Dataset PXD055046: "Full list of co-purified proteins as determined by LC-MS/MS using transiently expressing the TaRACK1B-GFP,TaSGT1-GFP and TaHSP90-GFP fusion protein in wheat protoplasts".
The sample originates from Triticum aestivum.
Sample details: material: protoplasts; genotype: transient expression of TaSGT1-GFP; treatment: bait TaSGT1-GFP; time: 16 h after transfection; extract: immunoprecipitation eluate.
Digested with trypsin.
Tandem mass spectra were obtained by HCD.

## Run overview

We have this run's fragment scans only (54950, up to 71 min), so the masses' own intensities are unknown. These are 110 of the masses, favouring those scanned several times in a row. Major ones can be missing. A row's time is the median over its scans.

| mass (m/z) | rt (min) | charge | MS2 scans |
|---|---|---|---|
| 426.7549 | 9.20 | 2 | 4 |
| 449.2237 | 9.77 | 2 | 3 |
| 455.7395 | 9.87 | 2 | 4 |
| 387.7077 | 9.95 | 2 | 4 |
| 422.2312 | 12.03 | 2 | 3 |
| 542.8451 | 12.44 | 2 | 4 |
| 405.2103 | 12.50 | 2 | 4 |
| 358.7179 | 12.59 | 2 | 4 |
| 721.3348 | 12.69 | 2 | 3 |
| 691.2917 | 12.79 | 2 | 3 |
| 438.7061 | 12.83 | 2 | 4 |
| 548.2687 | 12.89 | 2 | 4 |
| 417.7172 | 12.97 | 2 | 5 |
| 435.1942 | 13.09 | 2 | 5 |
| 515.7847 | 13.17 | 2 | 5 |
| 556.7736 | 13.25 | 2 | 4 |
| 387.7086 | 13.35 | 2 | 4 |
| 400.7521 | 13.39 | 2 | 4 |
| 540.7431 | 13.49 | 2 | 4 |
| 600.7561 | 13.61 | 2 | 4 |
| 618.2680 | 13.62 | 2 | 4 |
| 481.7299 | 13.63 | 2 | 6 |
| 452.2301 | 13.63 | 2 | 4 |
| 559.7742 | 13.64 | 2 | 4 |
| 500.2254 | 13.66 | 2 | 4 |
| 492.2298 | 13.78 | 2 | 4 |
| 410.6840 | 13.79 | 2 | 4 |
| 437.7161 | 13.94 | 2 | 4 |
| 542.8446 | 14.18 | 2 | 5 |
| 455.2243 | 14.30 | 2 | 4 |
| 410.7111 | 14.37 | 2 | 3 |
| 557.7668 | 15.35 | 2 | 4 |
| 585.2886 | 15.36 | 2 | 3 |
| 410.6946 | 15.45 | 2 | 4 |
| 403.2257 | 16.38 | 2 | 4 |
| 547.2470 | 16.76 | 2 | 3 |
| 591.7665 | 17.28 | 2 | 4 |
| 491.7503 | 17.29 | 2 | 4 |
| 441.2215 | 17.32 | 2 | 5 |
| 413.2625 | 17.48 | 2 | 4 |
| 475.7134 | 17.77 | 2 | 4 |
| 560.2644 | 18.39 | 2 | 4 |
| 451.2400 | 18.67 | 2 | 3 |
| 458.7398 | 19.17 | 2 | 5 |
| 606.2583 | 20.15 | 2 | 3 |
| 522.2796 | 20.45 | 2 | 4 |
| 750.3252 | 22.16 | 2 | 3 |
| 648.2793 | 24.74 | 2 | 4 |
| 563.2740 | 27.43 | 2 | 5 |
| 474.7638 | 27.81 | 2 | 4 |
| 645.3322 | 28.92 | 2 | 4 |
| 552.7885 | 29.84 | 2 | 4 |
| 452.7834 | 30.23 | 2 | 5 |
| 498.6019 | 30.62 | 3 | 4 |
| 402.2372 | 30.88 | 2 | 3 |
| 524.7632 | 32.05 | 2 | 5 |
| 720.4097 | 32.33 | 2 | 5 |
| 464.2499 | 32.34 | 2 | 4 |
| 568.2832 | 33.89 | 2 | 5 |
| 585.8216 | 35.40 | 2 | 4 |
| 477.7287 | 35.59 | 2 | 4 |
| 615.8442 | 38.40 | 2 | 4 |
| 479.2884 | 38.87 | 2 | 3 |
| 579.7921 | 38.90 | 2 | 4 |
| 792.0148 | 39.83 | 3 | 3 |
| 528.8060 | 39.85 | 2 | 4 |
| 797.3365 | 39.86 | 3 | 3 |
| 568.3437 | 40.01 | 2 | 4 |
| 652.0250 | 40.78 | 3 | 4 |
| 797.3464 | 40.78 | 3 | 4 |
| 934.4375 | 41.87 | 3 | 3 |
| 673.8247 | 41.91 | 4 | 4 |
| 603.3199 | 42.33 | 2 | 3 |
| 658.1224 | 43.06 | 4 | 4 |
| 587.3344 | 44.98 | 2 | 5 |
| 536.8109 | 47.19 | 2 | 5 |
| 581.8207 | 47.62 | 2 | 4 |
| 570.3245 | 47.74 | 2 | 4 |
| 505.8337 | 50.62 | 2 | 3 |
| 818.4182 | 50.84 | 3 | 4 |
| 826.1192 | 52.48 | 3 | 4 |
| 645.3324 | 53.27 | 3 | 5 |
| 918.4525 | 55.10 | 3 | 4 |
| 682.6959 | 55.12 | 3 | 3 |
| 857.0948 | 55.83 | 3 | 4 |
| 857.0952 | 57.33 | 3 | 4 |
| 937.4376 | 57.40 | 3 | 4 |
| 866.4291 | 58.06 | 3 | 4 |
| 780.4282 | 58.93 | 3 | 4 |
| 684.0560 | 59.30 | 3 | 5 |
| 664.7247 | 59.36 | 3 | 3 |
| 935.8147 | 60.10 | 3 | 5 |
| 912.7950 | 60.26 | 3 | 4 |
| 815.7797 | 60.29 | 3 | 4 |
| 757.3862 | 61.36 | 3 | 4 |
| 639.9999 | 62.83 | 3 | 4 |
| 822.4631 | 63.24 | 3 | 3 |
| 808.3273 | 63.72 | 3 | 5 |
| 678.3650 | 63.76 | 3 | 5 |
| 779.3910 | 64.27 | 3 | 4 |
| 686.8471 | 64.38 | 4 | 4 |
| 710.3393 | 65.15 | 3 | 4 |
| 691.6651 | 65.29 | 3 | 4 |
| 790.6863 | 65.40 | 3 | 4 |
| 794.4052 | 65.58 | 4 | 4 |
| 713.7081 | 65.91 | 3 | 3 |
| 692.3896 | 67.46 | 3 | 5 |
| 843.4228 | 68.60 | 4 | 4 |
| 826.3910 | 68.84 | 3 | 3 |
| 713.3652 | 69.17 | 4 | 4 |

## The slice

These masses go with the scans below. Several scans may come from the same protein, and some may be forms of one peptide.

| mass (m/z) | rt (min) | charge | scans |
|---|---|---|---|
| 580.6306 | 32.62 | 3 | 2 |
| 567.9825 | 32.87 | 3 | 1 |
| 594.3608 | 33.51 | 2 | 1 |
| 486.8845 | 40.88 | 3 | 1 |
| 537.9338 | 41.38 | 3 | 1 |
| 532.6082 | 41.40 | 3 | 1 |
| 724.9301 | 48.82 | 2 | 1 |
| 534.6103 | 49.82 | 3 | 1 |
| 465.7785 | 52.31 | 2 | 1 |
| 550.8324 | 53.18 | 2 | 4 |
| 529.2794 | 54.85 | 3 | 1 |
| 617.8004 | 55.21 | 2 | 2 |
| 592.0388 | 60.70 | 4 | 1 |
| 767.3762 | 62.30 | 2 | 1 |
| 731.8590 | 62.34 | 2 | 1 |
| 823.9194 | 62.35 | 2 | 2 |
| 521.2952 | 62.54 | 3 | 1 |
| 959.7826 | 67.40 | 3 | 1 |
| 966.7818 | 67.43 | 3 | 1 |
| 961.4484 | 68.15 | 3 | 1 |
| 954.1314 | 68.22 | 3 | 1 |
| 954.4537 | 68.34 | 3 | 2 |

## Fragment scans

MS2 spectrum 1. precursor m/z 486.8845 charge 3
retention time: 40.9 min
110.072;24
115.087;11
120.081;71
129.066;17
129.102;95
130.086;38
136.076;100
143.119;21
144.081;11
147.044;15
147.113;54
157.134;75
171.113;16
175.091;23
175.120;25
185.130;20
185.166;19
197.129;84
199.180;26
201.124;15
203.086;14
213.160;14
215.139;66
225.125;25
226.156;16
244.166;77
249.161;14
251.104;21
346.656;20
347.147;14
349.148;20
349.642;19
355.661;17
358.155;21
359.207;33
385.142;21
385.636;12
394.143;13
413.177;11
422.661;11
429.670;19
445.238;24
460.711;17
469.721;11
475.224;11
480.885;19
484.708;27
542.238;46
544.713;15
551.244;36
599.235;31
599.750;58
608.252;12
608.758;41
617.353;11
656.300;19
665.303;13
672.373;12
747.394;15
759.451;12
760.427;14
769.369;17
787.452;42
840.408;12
Fragment ions: y1-H2O at 129.102; y1-NH3 at 130.086; imm Y at 136.076; y1 at 147.113; a2 at 215.139; b2-H2O at 225.125; y2-H2O at 226.156; y2 at 244.166; b3 at 358.155; y8²⁺ at 413.177; y4 at 445.238; y9-H2O²⁺ at 460.711; y9²⁺ at 469.721; precursor-H2O³⁺ at 480.885; y10-H2O²⁺ at 542.238; y10²⁺ at 551.244; y11-H2O²⁺ at 599.750; y11²⁺ at 608.758; y12-H2O²⁺ at 656.300; y12²⁺ at 665.303; y7 at 672.373
Putative IDs:
1) ELDYLDGAVSNPK + a calcium ion in place of two protons (+37.947 Da) (site open), very likely

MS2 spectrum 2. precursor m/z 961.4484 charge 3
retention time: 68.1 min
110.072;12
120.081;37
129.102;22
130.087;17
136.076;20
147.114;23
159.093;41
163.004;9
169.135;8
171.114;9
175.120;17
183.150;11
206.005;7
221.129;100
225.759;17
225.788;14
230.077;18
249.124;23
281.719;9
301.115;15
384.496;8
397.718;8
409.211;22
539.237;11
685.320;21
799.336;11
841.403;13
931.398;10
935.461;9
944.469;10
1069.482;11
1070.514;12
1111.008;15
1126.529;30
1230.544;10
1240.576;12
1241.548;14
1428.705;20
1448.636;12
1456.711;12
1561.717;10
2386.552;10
Fragment ions: imm F at 120.081; y1-H2O at 129.102; y1-NH3 at 130.087; y1 at 147.114; imm W at 159.093; a2 at 221.129; internal ND at 230.077; b2 at 249.124; internal NDA at 301.115; y3 at 409.211; y5 at 685.320; b7 at 799.336; y7 at 841.403; y9 at 1069.482; y19²⁺ at 1111.008; y10 at 1126.529; b11 at 1230.544; y11 at 1240.576; a13 at 1428.705; b13 at 1456.711
Putative IDs:
1) TFNDALDTTQTIIWNGPMGVFEFDK, carrying a sodium ion in place of a proton (+21.982 Da) at an undetermined site, very likely

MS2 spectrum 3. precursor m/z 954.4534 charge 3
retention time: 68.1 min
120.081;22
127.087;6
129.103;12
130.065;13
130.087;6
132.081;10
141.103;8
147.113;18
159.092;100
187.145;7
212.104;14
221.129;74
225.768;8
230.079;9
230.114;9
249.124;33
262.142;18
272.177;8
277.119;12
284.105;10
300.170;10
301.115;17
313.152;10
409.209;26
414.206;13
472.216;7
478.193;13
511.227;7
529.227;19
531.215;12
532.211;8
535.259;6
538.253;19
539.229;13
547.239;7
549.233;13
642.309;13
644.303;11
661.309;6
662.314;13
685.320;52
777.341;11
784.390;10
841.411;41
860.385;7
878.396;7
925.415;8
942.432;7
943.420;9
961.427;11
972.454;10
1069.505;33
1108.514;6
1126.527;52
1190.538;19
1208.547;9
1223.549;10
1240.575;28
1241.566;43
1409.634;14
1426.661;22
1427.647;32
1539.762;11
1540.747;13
Fragment ions: imm F at 120.081; y1-H2O at 129.103; y1-NH3 at 130.087; y1 at 147.113; imm W at 159.092; internal TQ-H2O at 212.104; a2 at 221.129; internal ND at 230.079; internal TQ at 230.114; b2 at 249.124; y2 at 262.142; internal IW-CO at 272.177; internal FE at 277.119; internal IW at 300.170; internal NDA at 301.115; y3 at 409.209; b4 at 478.193; b5-H2O at 531.215; b5-NH3 at 532.211; y9²⁺ at 535.259; y4 at 538.253; b5 at 549.233; b6-H2O at 644.303; b6 at 662.314; y5 at 685.320; b7 at 777.341; y6 at 784.390; y7 at 841.411; b8-H2O at 860.385; b8 at 878.396; b9-H2O at 961.427; y8 at 972.454; y9 at 1069.505; y10-H2O at 1108.514; y10 at 1126.527; b11-H2O at 1190.538; b11 at 1208.547; y11-NH3 at 1223.549; y11 at 1240.575; y12-NH3 at 1409.634; y12 at 1426.661
Putative IDs:
1) TFNDALDTTQTIIWNGPMGVFEFDK isolated at M+1, very likely
2) TFNDALDTTQTIIWN(+0.98)GPMGVFEFDK, long shot

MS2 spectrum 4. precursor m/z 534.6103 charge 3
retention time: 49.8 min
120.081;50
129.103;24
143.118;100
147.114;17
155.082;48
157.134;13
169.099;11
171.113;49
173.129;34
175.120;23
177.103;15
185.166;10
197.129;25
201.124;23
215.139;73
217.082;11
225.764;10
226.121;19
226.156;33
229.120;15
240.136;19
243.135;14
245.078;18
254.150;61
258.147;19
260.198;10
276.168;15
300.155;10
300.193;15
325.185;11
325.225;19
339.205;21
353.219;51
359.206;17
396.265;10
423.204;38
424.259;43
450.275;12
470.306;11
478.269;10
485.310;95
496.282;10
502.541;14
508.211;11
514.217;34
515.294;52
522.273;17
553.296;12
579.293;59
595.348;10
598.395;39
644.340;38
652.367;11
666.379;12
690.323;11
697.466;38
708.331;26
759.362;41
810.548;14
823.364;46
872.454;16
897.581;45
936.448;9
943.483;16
Fragment ions: y1 at 175.120; a2 at 215.139; b2 at 243.135; internal PGV at 254.150; y2 at 276.168; internal ALD at 300.155; internal PGVV at 353.219; y3-CH4SO at 359.206; y3 at 423.204; internal PGVVA at 424.259; b5-H2O at 478.269; b5 at 496.282; y5-CH4SO at 515.294; y4 at 522.273; y5 at 579.293; b6 at 595.348; y6-CH4SO at 644.340; b7 at 666.379; y6-H2O at 690.323; y6 at 708.331; y7-CH4SO at 759.362; y7 at 823.364; y8-CH4SO at 872.454; y8 at 936.448; y9-CH4SO at 943.483
Putative IDs:
1) ELPGVVALDEGVM(+15.99)TR, near certain
Likely interfering peptide: AVSLVLPQLK (2+, m/z 534.34): y1 at 147.114; b2 at 171.113; b3 at 258.147; y2 at 260.198; y4 at 485.310; y5 at 598.395; y6 at 697.466; y7 at 810.548; y8 at 897.581

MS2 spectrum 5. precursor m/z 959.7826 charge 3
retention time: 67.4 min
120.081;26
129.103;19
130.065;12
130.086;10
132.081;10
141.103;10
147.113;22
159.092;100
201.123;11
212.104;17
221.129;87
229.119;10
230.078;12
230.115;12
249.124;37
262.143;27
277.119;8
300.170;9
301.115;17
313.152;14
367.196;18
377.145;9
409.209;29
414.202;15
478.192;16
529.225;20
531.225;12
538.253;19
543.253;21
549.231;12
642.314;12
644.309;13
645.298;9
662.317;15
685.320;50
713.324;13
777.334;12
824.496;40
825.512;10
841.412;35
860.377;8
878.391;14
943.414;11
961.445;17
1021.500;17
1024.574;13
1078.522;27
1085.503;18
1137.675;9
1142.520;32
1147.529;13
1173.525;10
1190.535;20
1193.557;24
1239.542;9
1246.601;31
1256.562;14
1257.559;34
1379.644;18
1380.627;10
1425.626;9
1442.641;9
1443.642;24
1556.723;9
Relative to scan 2, the neutral mass is about 5.00 Da lighter. Shared peaks include that scan's b2, y1, y3, y5 and y7.
Fragment ions: imm F at 120.081; y1-H2O at 129.103; y1-NH3 at 130.086; y1 at 147.113; imm W at 159.092; internal LD-CO at 201.123; internal TQ-H2O at 212.104; a2 at 221.129; internal LD at 229.119; internal ND at 230.078; internal TQ at 230.115; b2 at 249.124; y2 at 262.143; internal FE at 277.119; internal IW at 300.170; internal NDA at 301.115; internal FND at 377.145; y3 at 409.209; internal NDAL at 414.202; b4 at 478.192; b5-H2O at 531.225; y4 at 538.253; y9²⁺ at 543.253; b5 at 549.231; b6-H2O at 644.309; b6 at 662.317; y5 at 685.320; b7 at 777.334; y7 at 841.412; b8-H2O at 860.377; b8 at 878.391; y9-CH4SO at 1021.500; y10-CH4SO at 1078.522; y9 at 1085.503; y10 at 1142.520; b11-H2O at 1190.535; y11-CH4SO at 1193.557; y11-H2O at 1239.542; y11 at 1257.559; y24-H2O²⁺ at 1379.644; y12-H2O at 1425.626; y12 at 1443.642; y13 at 1556.723
Putative IDs:
1) TFNDALDTTQTIIWN(+0.98)GPM(+15.99)GVFEFDK, toss-up
2) TFNDALDTTQTIIWNGPM(+15.99)GVFEFDK isolated at M+1, long shot

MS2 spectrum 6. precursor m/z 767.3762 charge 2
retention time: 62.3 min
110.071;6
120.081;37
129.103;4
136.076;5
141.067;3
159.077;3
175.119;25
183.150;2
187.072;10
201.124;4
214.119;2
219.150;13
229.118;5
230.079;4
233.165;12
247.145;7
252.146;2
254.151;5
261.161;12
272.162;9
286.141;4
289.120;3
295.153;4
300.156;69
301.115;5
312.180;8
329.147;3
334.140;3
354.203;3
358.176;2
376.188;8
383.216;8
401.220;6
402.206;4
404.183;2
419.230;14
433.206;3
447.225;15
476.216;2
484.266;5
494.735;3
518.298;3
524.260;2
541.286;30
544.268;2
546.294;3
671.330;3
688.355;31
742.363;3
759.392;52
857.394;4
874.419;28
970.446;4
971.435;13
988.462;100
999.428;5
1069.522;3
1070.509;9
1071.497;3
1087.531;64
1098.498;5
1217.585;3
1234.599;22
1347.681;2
Fragment ions: imm H at 110.071; imm F at 120.081; a2 at 159.077; y1 at 175.119; b2 at 187.072; internal DL-CO at 201.124; internal VN at 214.119; internal FV-CO at 219.150; internal DL at 229.118; internal ND at 230.079; internal LF-CO at 233.165; internal FV at 247.145; internal LF at 261.161; a3 at 272.162; y2-NH3 at 295.153; b3 at 300.156; internal NDA at 301.115; y2 at 312.180; internal VND at 329.147; internal DAF at 334.140; internal DLF at 376.188; y3 at 383.216; a4 at 419.230; b4 at 447.225; internal FVND at 476.216; y4 at 484.266; y9²⁺ at 494.735; a5 at 518.298; y5-NH3 at 524.260; y5 at 541.286; y10²⁺ at 544.268; b5 at 546.294; y6-NH3 at 671.330; y6 at 688.355; y7-NH3 at 742.363; y7 at 759.392; y8-NH3 at 857.394; y8 at 874.419; y9-H2O at 970.446; y9-NH3 at 971.435; y9 at 988.462; y10-H2O at 1069.522; y10-NH3 at 1070.509; y10 at 1087.531; y11 at 1234.599; y12 at 1347.681
Putative IDs:
1) ADLFVNDAFGTAHR, near certain

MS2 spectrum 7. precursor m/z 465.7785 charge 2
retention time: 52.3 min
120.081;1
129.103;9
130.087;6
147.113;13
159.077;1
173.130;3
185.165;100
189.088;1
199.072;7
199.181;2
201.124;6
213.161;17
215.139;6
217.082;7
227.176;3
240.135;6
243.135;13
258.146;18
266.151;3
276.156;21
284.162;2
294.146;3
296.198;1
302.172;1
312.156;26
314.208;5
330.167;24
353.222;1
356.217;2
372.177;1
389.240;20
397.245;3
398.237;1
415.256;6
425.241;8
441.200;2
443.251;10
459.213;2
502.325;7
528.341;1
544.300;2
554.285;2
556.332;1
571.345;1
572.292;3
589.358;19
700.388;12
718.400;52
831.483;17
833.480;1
Fragment ions: y1-H2O at 129.103; y1-NH3 at 130.087; y1 at 147.113; internal SL-CO at 173.130; a2 at 185.165; internal ES-CO at 189.088; internal ES-H2O at 199.072; internal LL-CO at 199.181; internal SL at 201.124; b2 at 213.161; internal IE-CO at 215.139; internal ES at 217.082; internal LL at 227.176; internal IE at 243.135; y2-H2O at 258.146; y2 at 276.156; internal IES-H2O at 312.156; a3 at 314.208; internal IES at 330.167; internal LLE at 356.217; y3 at 389.240; internal IESL at 443.251; y4 at 502.325; y5-H2O at 571.345; y5 at 589.358; y6-H2O at 700.388; y6 at 718.400; y7 at 831.483
Putative IDs:
1) VIESLLEK, near certain

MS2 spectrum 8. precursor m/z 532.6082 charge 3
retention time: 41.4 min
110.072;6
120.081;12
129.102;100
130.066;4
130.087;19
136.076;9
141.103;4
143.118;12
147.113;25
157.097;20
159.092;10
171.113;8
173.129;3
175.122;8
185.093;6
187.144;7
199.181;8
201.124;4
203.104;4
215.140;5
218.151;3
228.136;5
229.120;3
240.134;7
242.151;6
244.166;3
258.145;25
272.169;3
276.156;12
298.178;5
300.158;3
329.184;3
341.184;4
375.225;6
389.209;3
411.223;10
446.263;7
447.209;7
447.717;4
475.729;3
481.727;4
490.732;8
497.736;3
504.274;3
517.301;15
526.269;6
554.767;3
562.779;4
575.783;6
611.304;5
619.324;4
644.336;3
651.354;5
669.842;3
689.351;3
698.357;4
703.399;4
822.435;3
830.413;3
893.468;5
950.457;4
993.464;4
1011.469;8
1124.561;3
Fragment ions: a2 at 129.102; y2-NH3²⁺ at 130.066; y1-NH3 at 130.087; internal IG-CO at 143.118; y1 at 147.113; b2 at 157.097; internal IG at 171.113; internal VT-CO at 173.129; internal TT-H2O at 185.093; internal TI-CO at 187.144; internal VT at 201.124; internal TT at 203.104; internal TI at 215.140; internal IGG at 228.136; internal VE at 229.120; b3-H2O at 240.134; internal VAA at 242.151; b3 at 258.145; y2 at 276.156; internal AVE at 300.158; internal SVAA at 329.184; b4-H2O at 341.184; y3 at 375.225; y4 at 446.263; y5 at 517.301; y12²⁺ at 562.779; y13²⁺ at 619.324; y14²⁺ at 669.842; y7 at 703.399; y11-H2O at 993.464; y11 at 1011.469; y12 at 1124.561
Putative IDs:
1) GVTTIIGGGDSVAAVEK + a sodium ion in place of a proton (+21.982 Da) (site open), very likely

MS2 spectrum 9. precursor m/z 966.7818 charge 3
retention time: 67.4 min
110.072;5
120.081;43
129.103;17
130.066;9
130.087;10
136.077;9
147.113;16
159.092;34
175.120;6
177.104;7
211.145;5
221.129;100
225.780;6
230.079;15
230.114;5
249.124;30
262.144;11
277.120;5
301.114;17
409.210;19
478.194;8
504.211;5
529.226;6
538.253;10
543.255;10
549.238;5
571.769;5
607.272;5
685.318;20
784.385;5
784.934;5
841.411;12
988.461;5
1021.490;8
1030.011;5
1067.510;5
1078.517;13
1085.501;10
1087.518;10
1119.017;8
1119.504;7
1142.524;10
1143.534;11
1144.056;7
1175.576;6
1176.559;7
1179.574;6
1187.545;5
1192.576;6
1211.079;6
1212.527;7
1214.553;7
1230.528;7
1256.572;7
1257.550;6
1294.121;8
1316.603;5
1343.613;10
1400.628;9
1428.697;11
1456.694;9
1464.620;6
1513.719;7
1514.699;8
Compared with scan 2, the neutral mass is about 16.00 Da heavier. Recurring here: that scan's b2, b11, b13, y1, y3, y5 and y7. Moved by the same mass, divided by the ion's charge: scan 2's y9 to 1085.501, y10 to 1142.524, y11 to 1256.572, y19²⁺ to 1119.017.
Fragment ions: imm F at 120.081; y1-H2O at 129.103; y1-NH3 at 130.087; y1 at 147.113; imm W at 159.092; a2 at 221.129; internal ND at 230.079; internal TQ at 230.114; b2 at 249.124; y2 at 262.144; internal FE at 277.120; internal NDA at 301.114; y3 at 409.210; b4 at 478.194; y4 at 538.253; y9²⁺ at 543.255; b5 at 549.238; y10²⁺ at 571.769; y5 at 685.318; y6 at 784.385; y7 at 841.411; y10-CH4SO at 1078.517; y9 at 1085.501; y19²⁺ at 1119.017; y10 at 1142.524; y10 M+1 at 1143.534; y21²⁺ at 1211.079; b11-H2O at 1212.527; b11 at 1230.528; y11 at 1256.572; y23-H2O²⁺ at 1316.603; b12 at 1343.613; a13 at 1428.697; b13 at 1456.694
Putative IDs:
1) TFNDALDTTQTIIWNGPM(+15.99)GVFEFDK plus a sodium ion in place of a proton (+21.982 Da), site not determined, very likely

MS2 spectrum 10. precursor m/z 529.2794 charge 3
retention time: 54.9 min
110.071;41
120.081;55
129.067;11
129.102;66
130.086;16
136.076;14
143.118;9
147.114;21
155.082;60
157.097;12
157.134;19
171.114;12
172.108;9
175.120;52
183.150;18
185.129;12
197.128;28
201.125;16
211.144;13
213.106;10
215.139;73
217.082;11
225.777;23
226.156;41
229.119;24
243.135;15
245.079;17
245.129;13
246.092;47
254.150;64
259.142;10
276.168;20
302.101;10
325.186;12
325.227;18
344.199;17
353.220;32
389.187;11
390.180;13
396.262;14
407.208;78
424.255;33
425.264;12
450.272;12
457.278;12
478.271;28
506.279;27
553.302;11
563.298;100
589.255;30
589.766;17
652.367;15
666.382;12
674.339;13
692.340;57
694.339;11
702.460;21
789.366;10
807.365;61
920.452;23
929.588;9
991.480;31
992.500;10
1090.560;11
Relative to scan 4, this peptide measures about 15.99 Da lighter. Recurring here: that scan's b2, b7, y1 and y2. Shifted by that mass: scan 4's y3 to 407.208, y4 to 506.279, y5 to 563.298, y6 to 692.340, y7 to 807.365.
Fragment ions: y1 at 175.120; a2 at 215.139; b2 at 243.135; y4-NH3²⁺ at 245.129; internal PGV at 254.150; y2-NH3 at 259.142; y2 at 276.168; internal DEG at 302.101; internal PGVV at 353.220; internal GVMT at 389.187; y3-NH3 at 390.180; y3 at 407.208; internal PGVVA at 424.255; b5-H2O at 478.271; y4 at 506.279; y5 at 563.298; b7 at 666.382; y6-H2O at 674.339; y6 at 692.340; y7-H2O at 789.366; y7 at 807.365; y8 at 920.452; y9 at 991.480; y10 at 1090.560
Putative IDs:
1) ELPGVVALDEGVMTR, near certain

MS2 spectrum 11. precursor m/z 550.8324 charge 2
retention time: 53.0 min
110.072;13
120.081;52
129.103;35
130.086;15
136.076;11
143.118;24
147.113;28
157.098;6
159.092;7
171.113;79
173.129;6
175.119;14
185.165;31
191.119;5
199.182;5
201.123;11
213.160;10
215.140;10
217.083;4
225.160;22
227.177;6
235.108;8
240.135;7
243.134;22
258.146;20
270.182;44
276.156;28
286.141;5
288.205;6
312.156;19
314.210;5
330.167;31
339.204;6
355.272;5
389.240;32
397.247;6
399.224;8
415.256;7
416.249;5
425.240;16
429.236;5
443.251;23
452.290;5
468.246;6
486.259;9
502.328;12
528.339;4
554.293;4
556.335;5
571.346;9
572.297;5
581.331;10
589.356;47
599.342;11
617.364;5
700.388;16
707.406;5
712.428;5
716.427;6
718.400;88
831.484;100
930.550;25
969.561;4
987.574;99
Compared with scan 7, this peptide measures about 170.11 Da heavier. Recurring here: scan 7's y1, y2, y3, y4, y5, y6 and y7.
Fragment ions: y1-H2O at 129.103; y1-NH3 at 130.086; a2 at 143.118; y1 at 147.113; internal GV at 157.098; b2 at 171.113; internal SL-CO at 173.129; internal VI-CO at 185.165; internal LL-CO at 199.182; internal SL at 201.123; internal VI at 213.160; internal IE-CO at 215.140; internal ES at 217.083; internal LL at 227.177; internal IE at 243.134; y2-H2O at 258.146; b3 at 270.182; y2 at 276.156; internal IES-H2O at 312.156; internal SLL at 314.210; internal IES at 330.167; y3 at 389.240; internal GVIE at 399.224; y7²⁺ at 416.249; internal VIES at 429.236; internal IESL at 443.251; y4 at 502.328; y5-H2O at 571.346; b6-H2O at 581.331; y5 at 589.356; b6 at 599.342; y6-H2O at 700.388; b7 at 712.428; y6 at 718.400; y7 at 831.484; y8 at 930.550; y9-H2O at 969.561; y9 at 987.574
Putative IDs:
1) IGVIESLLEK, near certain

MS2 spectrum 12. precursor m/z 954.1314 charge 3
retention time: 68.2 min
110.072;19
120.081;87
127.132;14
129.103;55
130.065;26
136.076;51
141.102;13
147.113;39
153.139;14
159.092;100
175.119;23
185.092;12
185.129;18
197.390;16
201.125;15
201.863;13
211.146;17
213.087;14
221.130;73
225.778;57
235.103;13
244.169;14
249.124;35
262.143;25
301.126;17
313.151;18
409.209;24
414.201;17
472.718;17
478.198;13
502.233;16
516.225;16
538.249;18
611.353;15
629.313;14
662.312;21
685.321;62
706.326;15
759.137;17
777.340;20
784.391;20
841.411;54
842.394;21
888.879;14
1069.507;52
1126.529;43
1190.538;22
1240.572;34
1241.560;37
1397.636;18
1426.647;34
Relative to scan 2, the neutral mass is about 21.95 Da lighter. Shared peaks include scan 2's b2, y1, y3, y5, y7, y10 and y11.
Fragment ions: imm F at 120.081; y1-H2O at 129.103; y1 at 147.113; imm W at 159.092; internal AL at 185.129; a2 at 221.130; b2 at 249.124; y2 at 262.143; y3 at 409.209; internal NDAL at 414.201; b4 at 478.198; y4 at 538.249; b6 at 662.312; y5 at 685.321; b7 at 777.340; y6 at 784.391; y7 at 841.411; y9 at 1069.507; y10 at 1126.529; b11-H2O at 1190.538; y11 at 1240.572; y12 at 1426.647
Putative IDs:
1) TFNDALDTTQTIIWNGPMGVFEFDK, very likely

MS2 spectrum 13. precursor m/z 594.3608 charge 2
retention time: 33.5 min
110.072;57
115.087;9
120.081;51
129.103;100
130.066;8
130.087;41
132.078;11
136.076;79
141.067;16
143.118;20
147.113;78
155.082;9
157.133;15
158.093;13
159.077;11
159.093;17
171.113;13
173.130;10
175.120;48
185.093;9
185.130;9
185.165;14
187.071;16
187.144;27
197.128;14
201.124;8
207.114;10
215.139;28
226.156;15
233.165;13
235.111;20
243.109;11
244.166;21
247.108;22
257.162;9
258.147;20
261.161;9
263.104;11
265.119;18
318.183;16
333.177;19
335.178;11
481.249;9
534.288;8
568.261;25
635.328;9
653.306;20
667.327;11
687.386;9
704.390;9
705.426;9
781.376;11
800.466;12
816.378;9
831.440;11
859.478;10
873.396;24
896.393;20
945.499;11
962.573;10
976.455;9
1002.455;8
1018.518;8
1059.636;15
Fragment ions: imm F at 120.081; y1-H2O at 129.103; y1-NH3 at 130.087; y1 at 147.113; b2 at 226.156; y2-H2O at 257.162; y2-NH3 at 258.147; internal GFL at 318.183; b7 at 687.386; y6 at 705.426; b8 at 800.466; y9 at 962.573; y10 at 1059.636
Putative IDs:
1) KPSVAGFLLQK, near certain

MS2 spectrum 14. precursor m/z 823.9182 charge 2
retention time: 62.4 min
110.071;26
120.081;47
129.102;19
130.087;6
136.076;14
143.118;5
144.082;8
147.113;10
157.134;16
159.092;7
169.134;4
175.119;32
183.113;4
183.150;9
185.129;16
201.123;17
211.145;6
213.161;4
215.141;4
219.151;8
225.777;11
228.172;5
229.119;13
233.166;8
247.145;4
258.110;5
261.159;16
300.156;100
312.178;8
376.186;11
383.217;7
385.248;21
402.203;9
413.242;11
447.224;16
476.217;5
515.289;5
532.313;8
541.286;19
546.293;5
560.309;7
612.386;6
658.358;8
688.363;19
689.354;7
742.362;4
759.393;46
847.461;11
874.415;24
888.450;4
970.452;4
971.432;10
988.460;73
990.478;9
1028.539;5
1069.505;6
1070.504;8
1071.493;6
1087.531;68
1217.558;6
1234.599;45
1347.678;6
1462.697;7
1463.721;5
Relative to scan 6, this peptide measures about 113.08 Da heavier. Recurring here: scan 6's y3, y5, y7, y8, y9, y10, y11 and y12. Moved by the same mass: that scan's b2 to 300.156 (b3 here), b3 to 413.242 (b4 here), b4 to 560.309 (b5 here).
Fragment ions: imm H at 110.071; imm F at 120.081; a2 at 157.134; y1 at 175.119; b2 at 185.129; internal DL-CO at 201.123; internal FV-CO at 219.151; internal DL at 229.119; internal LF-CO at 233.166; internal FV at 247.145; internal LF at 261.159; b3 at 300.156; y2 at 312.178; internal DLF at 376.186; y3 at 383.217; a4 at 385.248; b4 at 413.242; internal ADLF at 447.224; internal FVND at 476.217; a5 at 532.313; y5 at 541.286; b5 at 560.309; y7-NH3 at 742.362; y7 at 759.393; y8 at 874.415; b8 at 888.450; y9-H2O at 970.452; y9-NH3 at 971.432; y9 at 988.460; y10-NH3 at 1070.504; y10 at 1087.531; y11 at 1234.599; y12 at 1347.678; y13 at 1462.697
Putative IDs:
1) LADLFVNDAFGTAHR, near certain

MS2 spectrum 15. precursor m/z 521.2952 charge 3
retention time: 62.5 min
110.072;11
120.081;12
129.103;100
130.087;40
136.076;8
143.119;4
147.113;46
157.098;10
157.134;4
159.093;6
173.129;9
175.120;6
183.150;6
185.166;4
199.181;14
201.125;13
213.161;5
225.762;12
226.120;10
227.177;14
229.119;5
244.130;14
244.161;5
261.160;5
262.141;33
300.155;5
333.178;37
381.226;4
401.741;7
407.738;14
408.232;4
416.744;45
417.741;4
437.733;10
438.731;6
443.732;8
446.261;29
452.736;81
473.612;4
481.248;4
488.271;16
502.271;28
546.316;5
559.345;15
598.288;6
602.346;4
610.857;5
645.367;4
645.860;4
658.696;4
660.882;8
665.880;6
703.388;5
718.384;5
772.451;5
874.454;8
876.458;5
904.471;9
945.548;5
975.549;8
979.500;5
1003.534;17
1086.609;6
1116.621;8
Fragment ions: a2 at 129.103; y1-NH3 at 130.087; y1 at 147.113; b2 at 157.098; internal SL-CO at 173.129; internal VI-CO at 185.166; internal LL-CO at 199.181; internal SL at 201.125; internal VI at 213.161; b3-H2O at 226.120; internal LL at 227.177; b3 at 244.130; y2 at 262.141; internal IAD at 300.155; y3 at 333.178; y4 at 446.261; y9-H2O²⁺ at 481.248; y5 at 559.345; y13²⁺ at 703.388; b9 at 904.471; a10 at 975.549; y9 at 979.500; b10 at 1003.534; b11 at 1116.621
Putative IDs:
1) GVSLLLPSDVIIADK + a sodium ion in place of a proton (+21.982 Da) (site open), very likely

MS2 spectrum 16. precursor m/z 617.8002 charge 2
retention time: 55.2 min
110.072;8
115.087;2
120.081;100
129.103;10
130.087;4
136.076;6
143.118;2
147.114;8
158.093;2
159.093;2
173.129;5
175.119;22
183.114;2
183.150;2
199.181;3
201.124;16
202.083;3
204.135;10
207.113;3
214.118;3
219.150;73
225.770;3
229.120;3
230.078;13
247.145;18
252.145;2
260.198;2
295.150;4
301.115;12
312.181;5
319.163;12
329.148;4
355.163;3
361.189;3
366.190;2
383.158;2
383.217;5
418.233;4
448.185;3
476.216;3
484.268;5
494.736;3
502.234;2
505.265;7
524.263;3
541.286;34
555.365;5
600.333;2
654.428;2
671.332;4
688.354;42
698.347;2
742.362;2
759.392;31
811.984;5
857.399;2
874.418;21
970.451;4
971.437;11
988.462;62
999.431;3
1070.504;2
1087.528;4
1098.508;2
Compared with scan 6, the neutral mass is about 299.15 Da lighter. Recurring here: scan 6's y4, y5, y6, y7, y8, y9, y9²⁺ and y10. Shifted by that mass: scan 6's b5 to 247.145 (b2 here).
Fragment ions: imm H at 110.072; imm F at 120.081; y1-NH3 at 158.093; y1 at 175.119; internal ND-CO at 202.083; internal VN at 214.118; a2 at 219.150; internal ND at 230.078; b2 at 247.145; y2-NH3 at 295.150; internal NDA at 301.115; y2 at 312.181; internal VND at 329.148; b3 at 361.189; y3-NH3 at 366.190; y3 at 383.217; internal NDAF at 448.185; b4 at 476.216; y4 at 484.268; y9²⁺ at 494.736; y5-NH3 at 524.263; y5 at 541.286; y6-NH3 at 671.332; y6 at 688.354; y7-NH3 at 742.362; y7 at 759.392; y8-NH3 at 857.399; y8 at 874.418; y9-H2O at 970.451; y9-NH3 at 971.437; y9 at 988.462; y10-NH3 at 1070.504; y10 at 1087.528
Putative IDs:
1) FVNDAFGTAHR, near certain

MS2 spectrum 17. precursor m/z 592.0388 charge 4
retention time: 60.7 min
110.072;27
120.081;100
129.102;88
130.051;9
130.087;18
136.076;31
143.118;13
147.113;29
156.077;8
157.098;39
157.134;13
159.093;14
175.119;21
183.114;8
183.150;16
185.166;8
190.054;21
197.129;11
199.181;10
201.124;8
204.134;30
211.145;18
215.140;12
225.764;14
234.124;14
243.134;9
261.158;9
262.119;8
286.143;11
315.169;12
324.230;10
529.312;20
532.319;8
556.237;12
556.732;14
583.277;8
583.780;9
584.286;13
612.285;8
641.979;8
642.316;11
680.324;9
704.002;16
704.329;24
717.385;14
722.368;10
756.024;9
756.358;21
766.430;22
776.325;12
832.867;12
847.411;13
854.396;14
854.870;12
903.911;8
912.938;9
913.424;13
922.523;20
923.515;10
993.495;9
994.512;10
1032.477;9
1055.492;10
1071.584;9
Fragment ions: imm H at 110.072; a2 at 129.102; y1-NH3 at 130.087; y1 at 147.113; b2 at 157.098; y2 at 204.134; internal VAD at 286.143; y3-H2O at 315.169; y19³⁺ at 641.979; y19³⁺ M+1 at 642.316; y20³⁺ at 680.324; y21³⁺ at 704.002; y23³⁺ at 756.024; y23³⁺ M+1 at 756.358; y17²⁺ at 847.411; b19²⁺ at 903.911; y18²⁺ at 912.938; y21²⁺ at 1055.492
Putative IDs:
1) VGVADVMSHISTGGGASLELLEGK plus a calcium ion in place of two protons (+37.947 Da), site not determined, toss-up

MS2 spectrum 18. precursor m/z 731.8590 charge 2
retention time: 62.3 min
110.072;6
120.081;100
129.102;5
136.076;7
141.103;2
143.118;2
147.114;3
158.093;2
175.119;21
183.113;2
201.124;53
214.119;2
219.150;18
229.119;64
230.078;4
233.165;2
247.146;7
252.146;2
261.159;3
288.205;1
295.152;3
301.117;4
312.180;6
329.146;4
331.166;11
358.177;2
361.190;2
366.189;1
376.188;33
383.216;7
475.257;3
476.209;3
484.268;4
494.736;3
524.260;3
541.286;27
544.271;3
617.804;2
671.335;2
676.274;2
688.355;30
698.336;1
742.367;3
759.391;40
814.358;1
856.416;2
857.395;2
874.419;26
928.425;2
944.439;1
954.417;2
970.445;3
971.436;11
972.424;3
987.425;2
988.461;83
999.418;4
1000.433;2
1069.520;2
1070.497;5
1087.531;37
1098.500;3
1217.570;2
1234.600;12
Relative to scan 6, this peptide measures about 71.03 Da lighter. Shared peaks include that scan's y6, y7, y8, y9, y9²⁺, y10, y10²⁺ and y11. Moved by the same mass: that scan's b3 to 229.119 (b2 here), b4 to 376.188 (b3 here), b5 to 475.257 (b4 here).
Fragment ions: imm H at 110.072; imm F at 120.081; y1-NH3 at 158.093; y1 at 175.119; a2 at 201.124; internal VN at 214.119; internal FV-CO at 219.150; b2 at 229.119; internal ND at 230.078; internal LF-CO at 233.165; internal FV at 247.146; internal LF at 261.159; y2-NH3 at 295.152; internal NDA at 301.117; y2 at 312.180; internal VND at 329.146; b3-H2O at 358.177; internal FVN at 361.190; y3-NH3 at 366.189; b3 at 376.188; y3 at 383.216; b4 at 475.257; y4 at 484.268; y9²⁺ at 494.736; y5-NH3 at 524.260; y5 at 541.286; y10²⁺ at 544.271; y11²⁺ at 617.804; y6-NH3 at 671.335; y6 at 688.355; y7-NH3 at 742.367; y7 at 759.391; y8-H2O at 856.416; y8-NH3 at 857.395; y8 at 874.419; y9-H2O at 970.445; y9-NH3 at 971.436; y9 at 988.461; y10-H2O at 1069.520; y10-NH3 at 1070.497; y10 at 1087.531; y11-NH3 at 1217.570; y11 at 1234.600
Putative IDs:
1) DLFVNDAFGTAHR, near certain

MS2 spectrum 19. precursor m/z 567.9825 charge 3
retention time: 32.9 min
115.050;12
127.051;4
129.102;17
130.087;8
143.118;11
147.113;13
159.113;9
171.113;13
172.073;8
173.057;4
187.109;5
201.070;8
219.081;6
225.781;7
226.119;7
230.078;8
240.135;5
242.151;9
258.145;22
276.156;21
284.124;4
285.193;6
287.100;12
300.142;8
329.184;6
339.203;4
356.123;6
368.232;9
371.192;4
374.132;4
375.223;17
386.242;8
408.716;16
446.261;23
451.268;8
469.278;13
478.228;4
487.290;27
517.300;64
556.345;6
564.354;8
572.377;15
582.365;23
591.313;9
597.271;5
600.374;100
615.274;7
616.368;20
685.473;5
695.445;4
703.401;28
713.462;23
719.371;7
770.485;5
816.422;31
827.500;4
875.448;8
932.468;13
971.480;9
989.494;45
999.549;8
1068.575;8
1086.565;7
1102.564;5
Compared with scan 8, the neutral mass is about 106.12 Da heavier. The peaks in common include that scan's y1, y2, y3, y4, y5 and y7.
Fragment ions: internal GG at 115.050; y1-H2O at 129.102; y1-NH3 at 130.087; internal IG-CO at 143.118; y1 at 147.113; internal SV-CO at 159.113; internal IG at 171.113; internal GGG at 172.073; internal GD at 173.057; internal SV at 187.109; internal GGD at 230.078; internal VAA at 242.151; y2-H2O at 258.145; y2 at 276.156; b3 at 285.193; internal GGGD at 287.100; internal SVAA at 329.184; b4-H2O at 368.232; internal AAVE at 371.192; y3 at 375.223; b4 at 386.242; y4 at 446.261; b5-H2O at 469.278; b5 at 487.290; y5 at 517.300; a6 at 572.377; b6-H2O at 582.365; b6 at 600.374; y6 at 616.368; b7-H2O at 695.445; y7 at 703.401; b7 at 713.462; b8 at 770.485; b9 at 827.500; y9 at 875.448; y10 at 932.468; y11-H2O at 971.480; y11 at 989.494; b11 at 999.549; b12-H2O at 1068.575
Putative IDs:
1) KGVTTIIGGGDSVAAVEK, near certain

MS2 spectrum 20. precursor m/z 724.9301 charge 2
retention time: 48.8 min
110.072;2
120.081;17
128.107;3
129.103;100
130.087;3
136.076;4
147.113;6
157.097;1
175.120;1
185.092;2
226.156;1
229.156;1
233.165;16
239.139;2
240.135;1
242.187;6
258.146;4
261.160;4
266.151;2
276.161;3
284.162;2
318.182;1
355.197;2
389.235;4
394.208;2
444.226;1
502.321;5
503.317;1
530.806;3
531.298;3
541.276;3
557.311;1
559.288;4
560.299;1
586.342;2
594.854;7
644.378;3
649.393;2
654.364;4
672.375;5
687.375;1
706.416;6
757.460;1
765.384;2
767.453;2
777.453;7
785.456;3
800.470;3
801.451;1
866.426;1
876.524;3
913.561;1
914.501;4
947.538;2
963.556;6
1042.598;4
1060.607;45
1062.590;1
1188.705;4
Fragment ions: imm F at 120.081; y1-H2O at 129.103; y1-NH3 at 130.087; y1 at 147.113; internal PS-CO at 157.097; internal PS at 185.092; internal KP at 226.156; a2 at 233.165; internal LK at 242.187; y2-H2O at 258.146; b2 at 261.160; internal PSV-H2O at 266.151; internal PSV at 284.162; internal GFL at 318.182; internal PSVA at 355.197; y4 at 502.321; internal PSVAGF at 559.288; y11-NH3²⁺ at 586.342; y11²⁺ at 594.854; y5 at 649.393; y6 at 706.416; y7 at 777.453; b8 at 800.470; y8 at 876.524; b9 at 947.538; y9 at 963.556; y11 at 1188.705
Putative IDs:
1) FLKPSVAGFLLQ(+0.98)K, near certain

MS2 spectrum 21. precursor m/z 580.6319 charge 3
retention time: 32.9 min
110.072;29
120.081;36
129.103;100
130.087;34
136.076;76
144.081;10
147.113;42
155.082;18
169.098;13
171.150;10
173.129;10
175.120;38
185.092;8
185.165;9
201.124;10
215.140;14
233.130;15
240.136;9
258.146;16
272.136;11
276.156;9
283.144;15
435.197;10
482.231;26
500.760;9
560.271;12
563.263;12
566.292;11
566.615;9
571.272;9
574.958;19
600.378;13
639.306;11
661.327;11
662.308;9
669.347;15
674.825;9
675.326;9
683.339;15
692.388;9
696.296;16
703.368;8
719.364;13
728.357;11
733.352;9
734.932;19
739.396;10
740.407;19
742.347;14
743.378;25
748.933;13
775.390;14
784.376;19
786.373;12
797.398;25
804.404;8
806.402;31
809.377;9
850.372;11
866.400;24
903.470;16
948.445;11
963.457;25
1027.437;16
Fragment ions: y1-H2O at 129.103; y1-NH3 at 130.087; y1 at 147.113; b2-NH3 at 169.098; y2-H2O at 258.146; y2 at 276.156; precursor-NH3³⁺ at 574.958; b6 at 600.378; b14-NH3²⁺ at 639.306; b15-NH3²⁺ at 674.825; b15-NH3²⁺ M+1 at 675.326; b15²⁺ at 683.339; y15²⁺ at 728.357; b17²⁺ at 797.398; y17²⁺ at 806.402; y11 at 1027.437
Putative IDs:
1) KGVTTIIGGGDSVAAVEK + a calcium ion in place of two protons (+37.947 Da) (site open), toss-up

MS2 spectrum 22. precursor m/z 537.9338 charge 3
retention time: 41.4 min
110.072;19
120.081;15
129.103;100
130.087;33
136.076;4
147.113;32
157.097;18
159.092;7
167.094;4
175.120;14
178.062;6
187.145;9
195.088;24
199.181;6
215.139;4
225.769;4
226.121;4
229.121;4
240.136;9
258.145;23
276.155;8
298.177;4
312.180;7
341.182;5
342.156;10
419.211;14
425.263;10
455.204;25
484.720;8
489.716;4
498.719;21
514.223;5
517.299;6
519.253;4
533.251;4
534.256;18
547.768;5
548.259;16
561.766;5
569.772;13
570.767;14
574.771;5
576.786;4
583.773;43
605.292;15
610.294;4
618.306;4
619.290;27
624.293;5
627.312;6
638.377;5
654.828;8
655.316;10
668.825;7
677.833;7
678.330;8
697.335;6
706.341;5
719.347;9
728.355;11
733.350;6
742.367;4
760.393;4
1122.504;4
Relative to scan 8, this peptide measures about 15.98 Da heavier. Shared peaks include scan 8's b2, b3, y1, y2 and y5. Shifted by that mass, divided by the ion's charge: that scan's y12²⁺ to 570.767, y13²⁺ to 627.312, y14²⁺ to 677.833.
Fragment ions: a2 at 129.103; y1-NH3 at 130.087; y1 at 147.113; b2 at 157.097; internal TI-CO at 187.145; internal TI at 215.139; internal VE at 229.121; b3-H2O at 240.136; b3 at 258.145; y2 at 276.155; b4-H2O at 341.182; y11²⁺ at 514.223; y5 at 517.299; y12-H2O²⁺ at 561.766; y12²⁺ at 570.767; y13-H2O²⁺ at 618.306; y13²⁺ at 627.312; y14-H2O²⁺ at 668.825; y14²⁺ at 677.833; y14²⁺ M+1 at 678.330; y15-H2O²⁺ at 719.347; y15²⁺ at 728.355; y12-H2O at 1122.504
Putative IDs:
1) GVTTIIGGGDSVAAVEK, carrying a calcium ion in place of two protons (+37.947 Da) at an undetermined site, very likely

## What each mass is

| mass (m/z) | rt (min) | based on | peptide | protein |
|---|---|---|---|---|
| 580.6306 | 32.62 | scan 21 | KGVTTIIGGGDSVAAVEK with a calcium ion in place of two protons (+37.947 Da); the site is not settled (only a guess) | Phosphoglycerate kinase, chloroplastic (P12782), if the peptide is right |
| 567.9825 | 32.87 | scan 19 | KGVTTIIGGGDSVAAVEK | Phosphoglycerate kinase, chloroplastic (P12782) |
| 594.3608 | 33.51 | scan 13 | KPSVAGFLLQK | Phosphoglycerate kinase, chloroplastic (P12782) |
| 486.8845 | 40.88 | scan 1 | ELDYLDGAVSNPK + a calcium ion in place of two protons (+37.947 Da) (site open) | Phosphoglycerate kinase, chloroplastic (P12782) |
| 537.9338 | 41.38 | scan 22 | GVTTIIGGGDSVAAVEK, carrying a calcium ion in place of two protons (+37.947 Da) at an undetermined site | Phosphoglycerate kinase, chloroplastic (P12782) |
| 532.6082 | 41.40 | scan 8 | GVTTIIGGGDSVAAVEK + a sodium ion in place of a proton (+21.982 Da) (site open) | Phosphoglycerate kinase, chloroplastic (P12782) |
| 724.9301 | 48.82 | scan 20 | FLKPSVAGFLLQ(+0.98)K | Phosphoglycerate kinase, chloroplastic (P12782) |
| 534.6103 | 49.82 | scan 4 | ELPGVVALDEGVM(+15.99)TR | Phosphoglycerate kinase, chloroplastic (P12782) |
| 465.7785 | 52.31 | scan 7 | VIESLLEK | Phosphoglycerate kinase, chloroplastic (P12782) |
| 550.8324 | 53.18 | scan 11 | IGVIESLLEK | Phosphoglycerate kinase, chloroplastic (P12782) |
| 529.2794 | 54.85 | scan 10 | ELPGVVALDEGVMTR | Phosphoglycerate kinase, chloroplastic (P12782) |
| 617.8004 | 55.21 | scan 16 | FVNDAFGTAHR | Phosphoglycerate kinase, chloroplastic (P12782) |
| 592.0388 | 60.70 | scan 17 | VGVADVMSHISTGGGASLELLEGK, carrying a calcium ion in place of two protons (+37.947 Da) at an undetermined site (only a guess) | Phosphoglycerate kinase, chloroplastic (P12782), if the peptide is right |
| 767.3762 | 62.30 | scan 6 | ADLFVNDAFGTAHR | Phosphoglycerate kinase, chloroplastic (P12782) |
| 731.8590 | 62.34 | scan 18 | DLFVNDAFGTAHR | Phosphoglycerate kinase, chloroplastic (P12782) |
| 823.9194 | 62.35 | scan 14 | LADLFVNDAFGTAHR | Phosphoglycerate kinase, chloroplastic (P12782) |
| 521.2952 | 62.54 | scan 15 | GVSLLLPSDVIIADK, carrying a sodium ion in place of a proton (+21.982 Da) at an undetermined site | Phosphoglycerate kinase, chloroplastic (P12782) |
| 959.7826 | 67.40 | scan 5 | TFNDALDTTQTIIWN(+0.98)GPM(+15.99)GVFEFDK (uncertain) | Phosphoglycerate kinase, chloroplastic (P12782) |
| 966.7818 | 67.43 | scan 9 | TFNDALDTTQTIIWNGPM(+15.99)GVFEFDK, carrying a sodium ion in place of a proton (+21.982 Da) at an undetermined site | Phosphoglycerate kinase, chloroplastic (P12782) |
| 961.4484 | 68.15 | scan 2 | TFNDALDTTQTIIWNGPMGVFEFDK with a sodium ion in place of a proton (+21.982 Da) (unlocalised) | Phosphoglycerate kinase, chloroplastic (P12782) |
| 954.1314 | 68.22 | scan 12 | TFNDALDTTQTIIWNGPMGVFEFDK | Phosphoglycerate kinase, chloroplastic (P12782) |
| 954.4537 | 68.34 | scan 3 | TFNDALDTTQTIIWNGPMGVFEFDK isolated at M+1 | Phosphoglycerate kinase, chloroplastic (P12782) |

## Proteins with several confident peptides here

- Scans 1, 2, 3, 4, 5, 6, 7, 8, 9, 10, 11, 12, 13, 14, 15, 16, 18, 19, 20 and 22: 14 peptides of Phosphoglycerate kinase, chloroplastic (P12782). These scans cover residues 212-226, 237-262, 278-287, 333-347, 378-402, 420-437 and 462-476 of its 480 residues. Scans 17 and 21 may belong here too.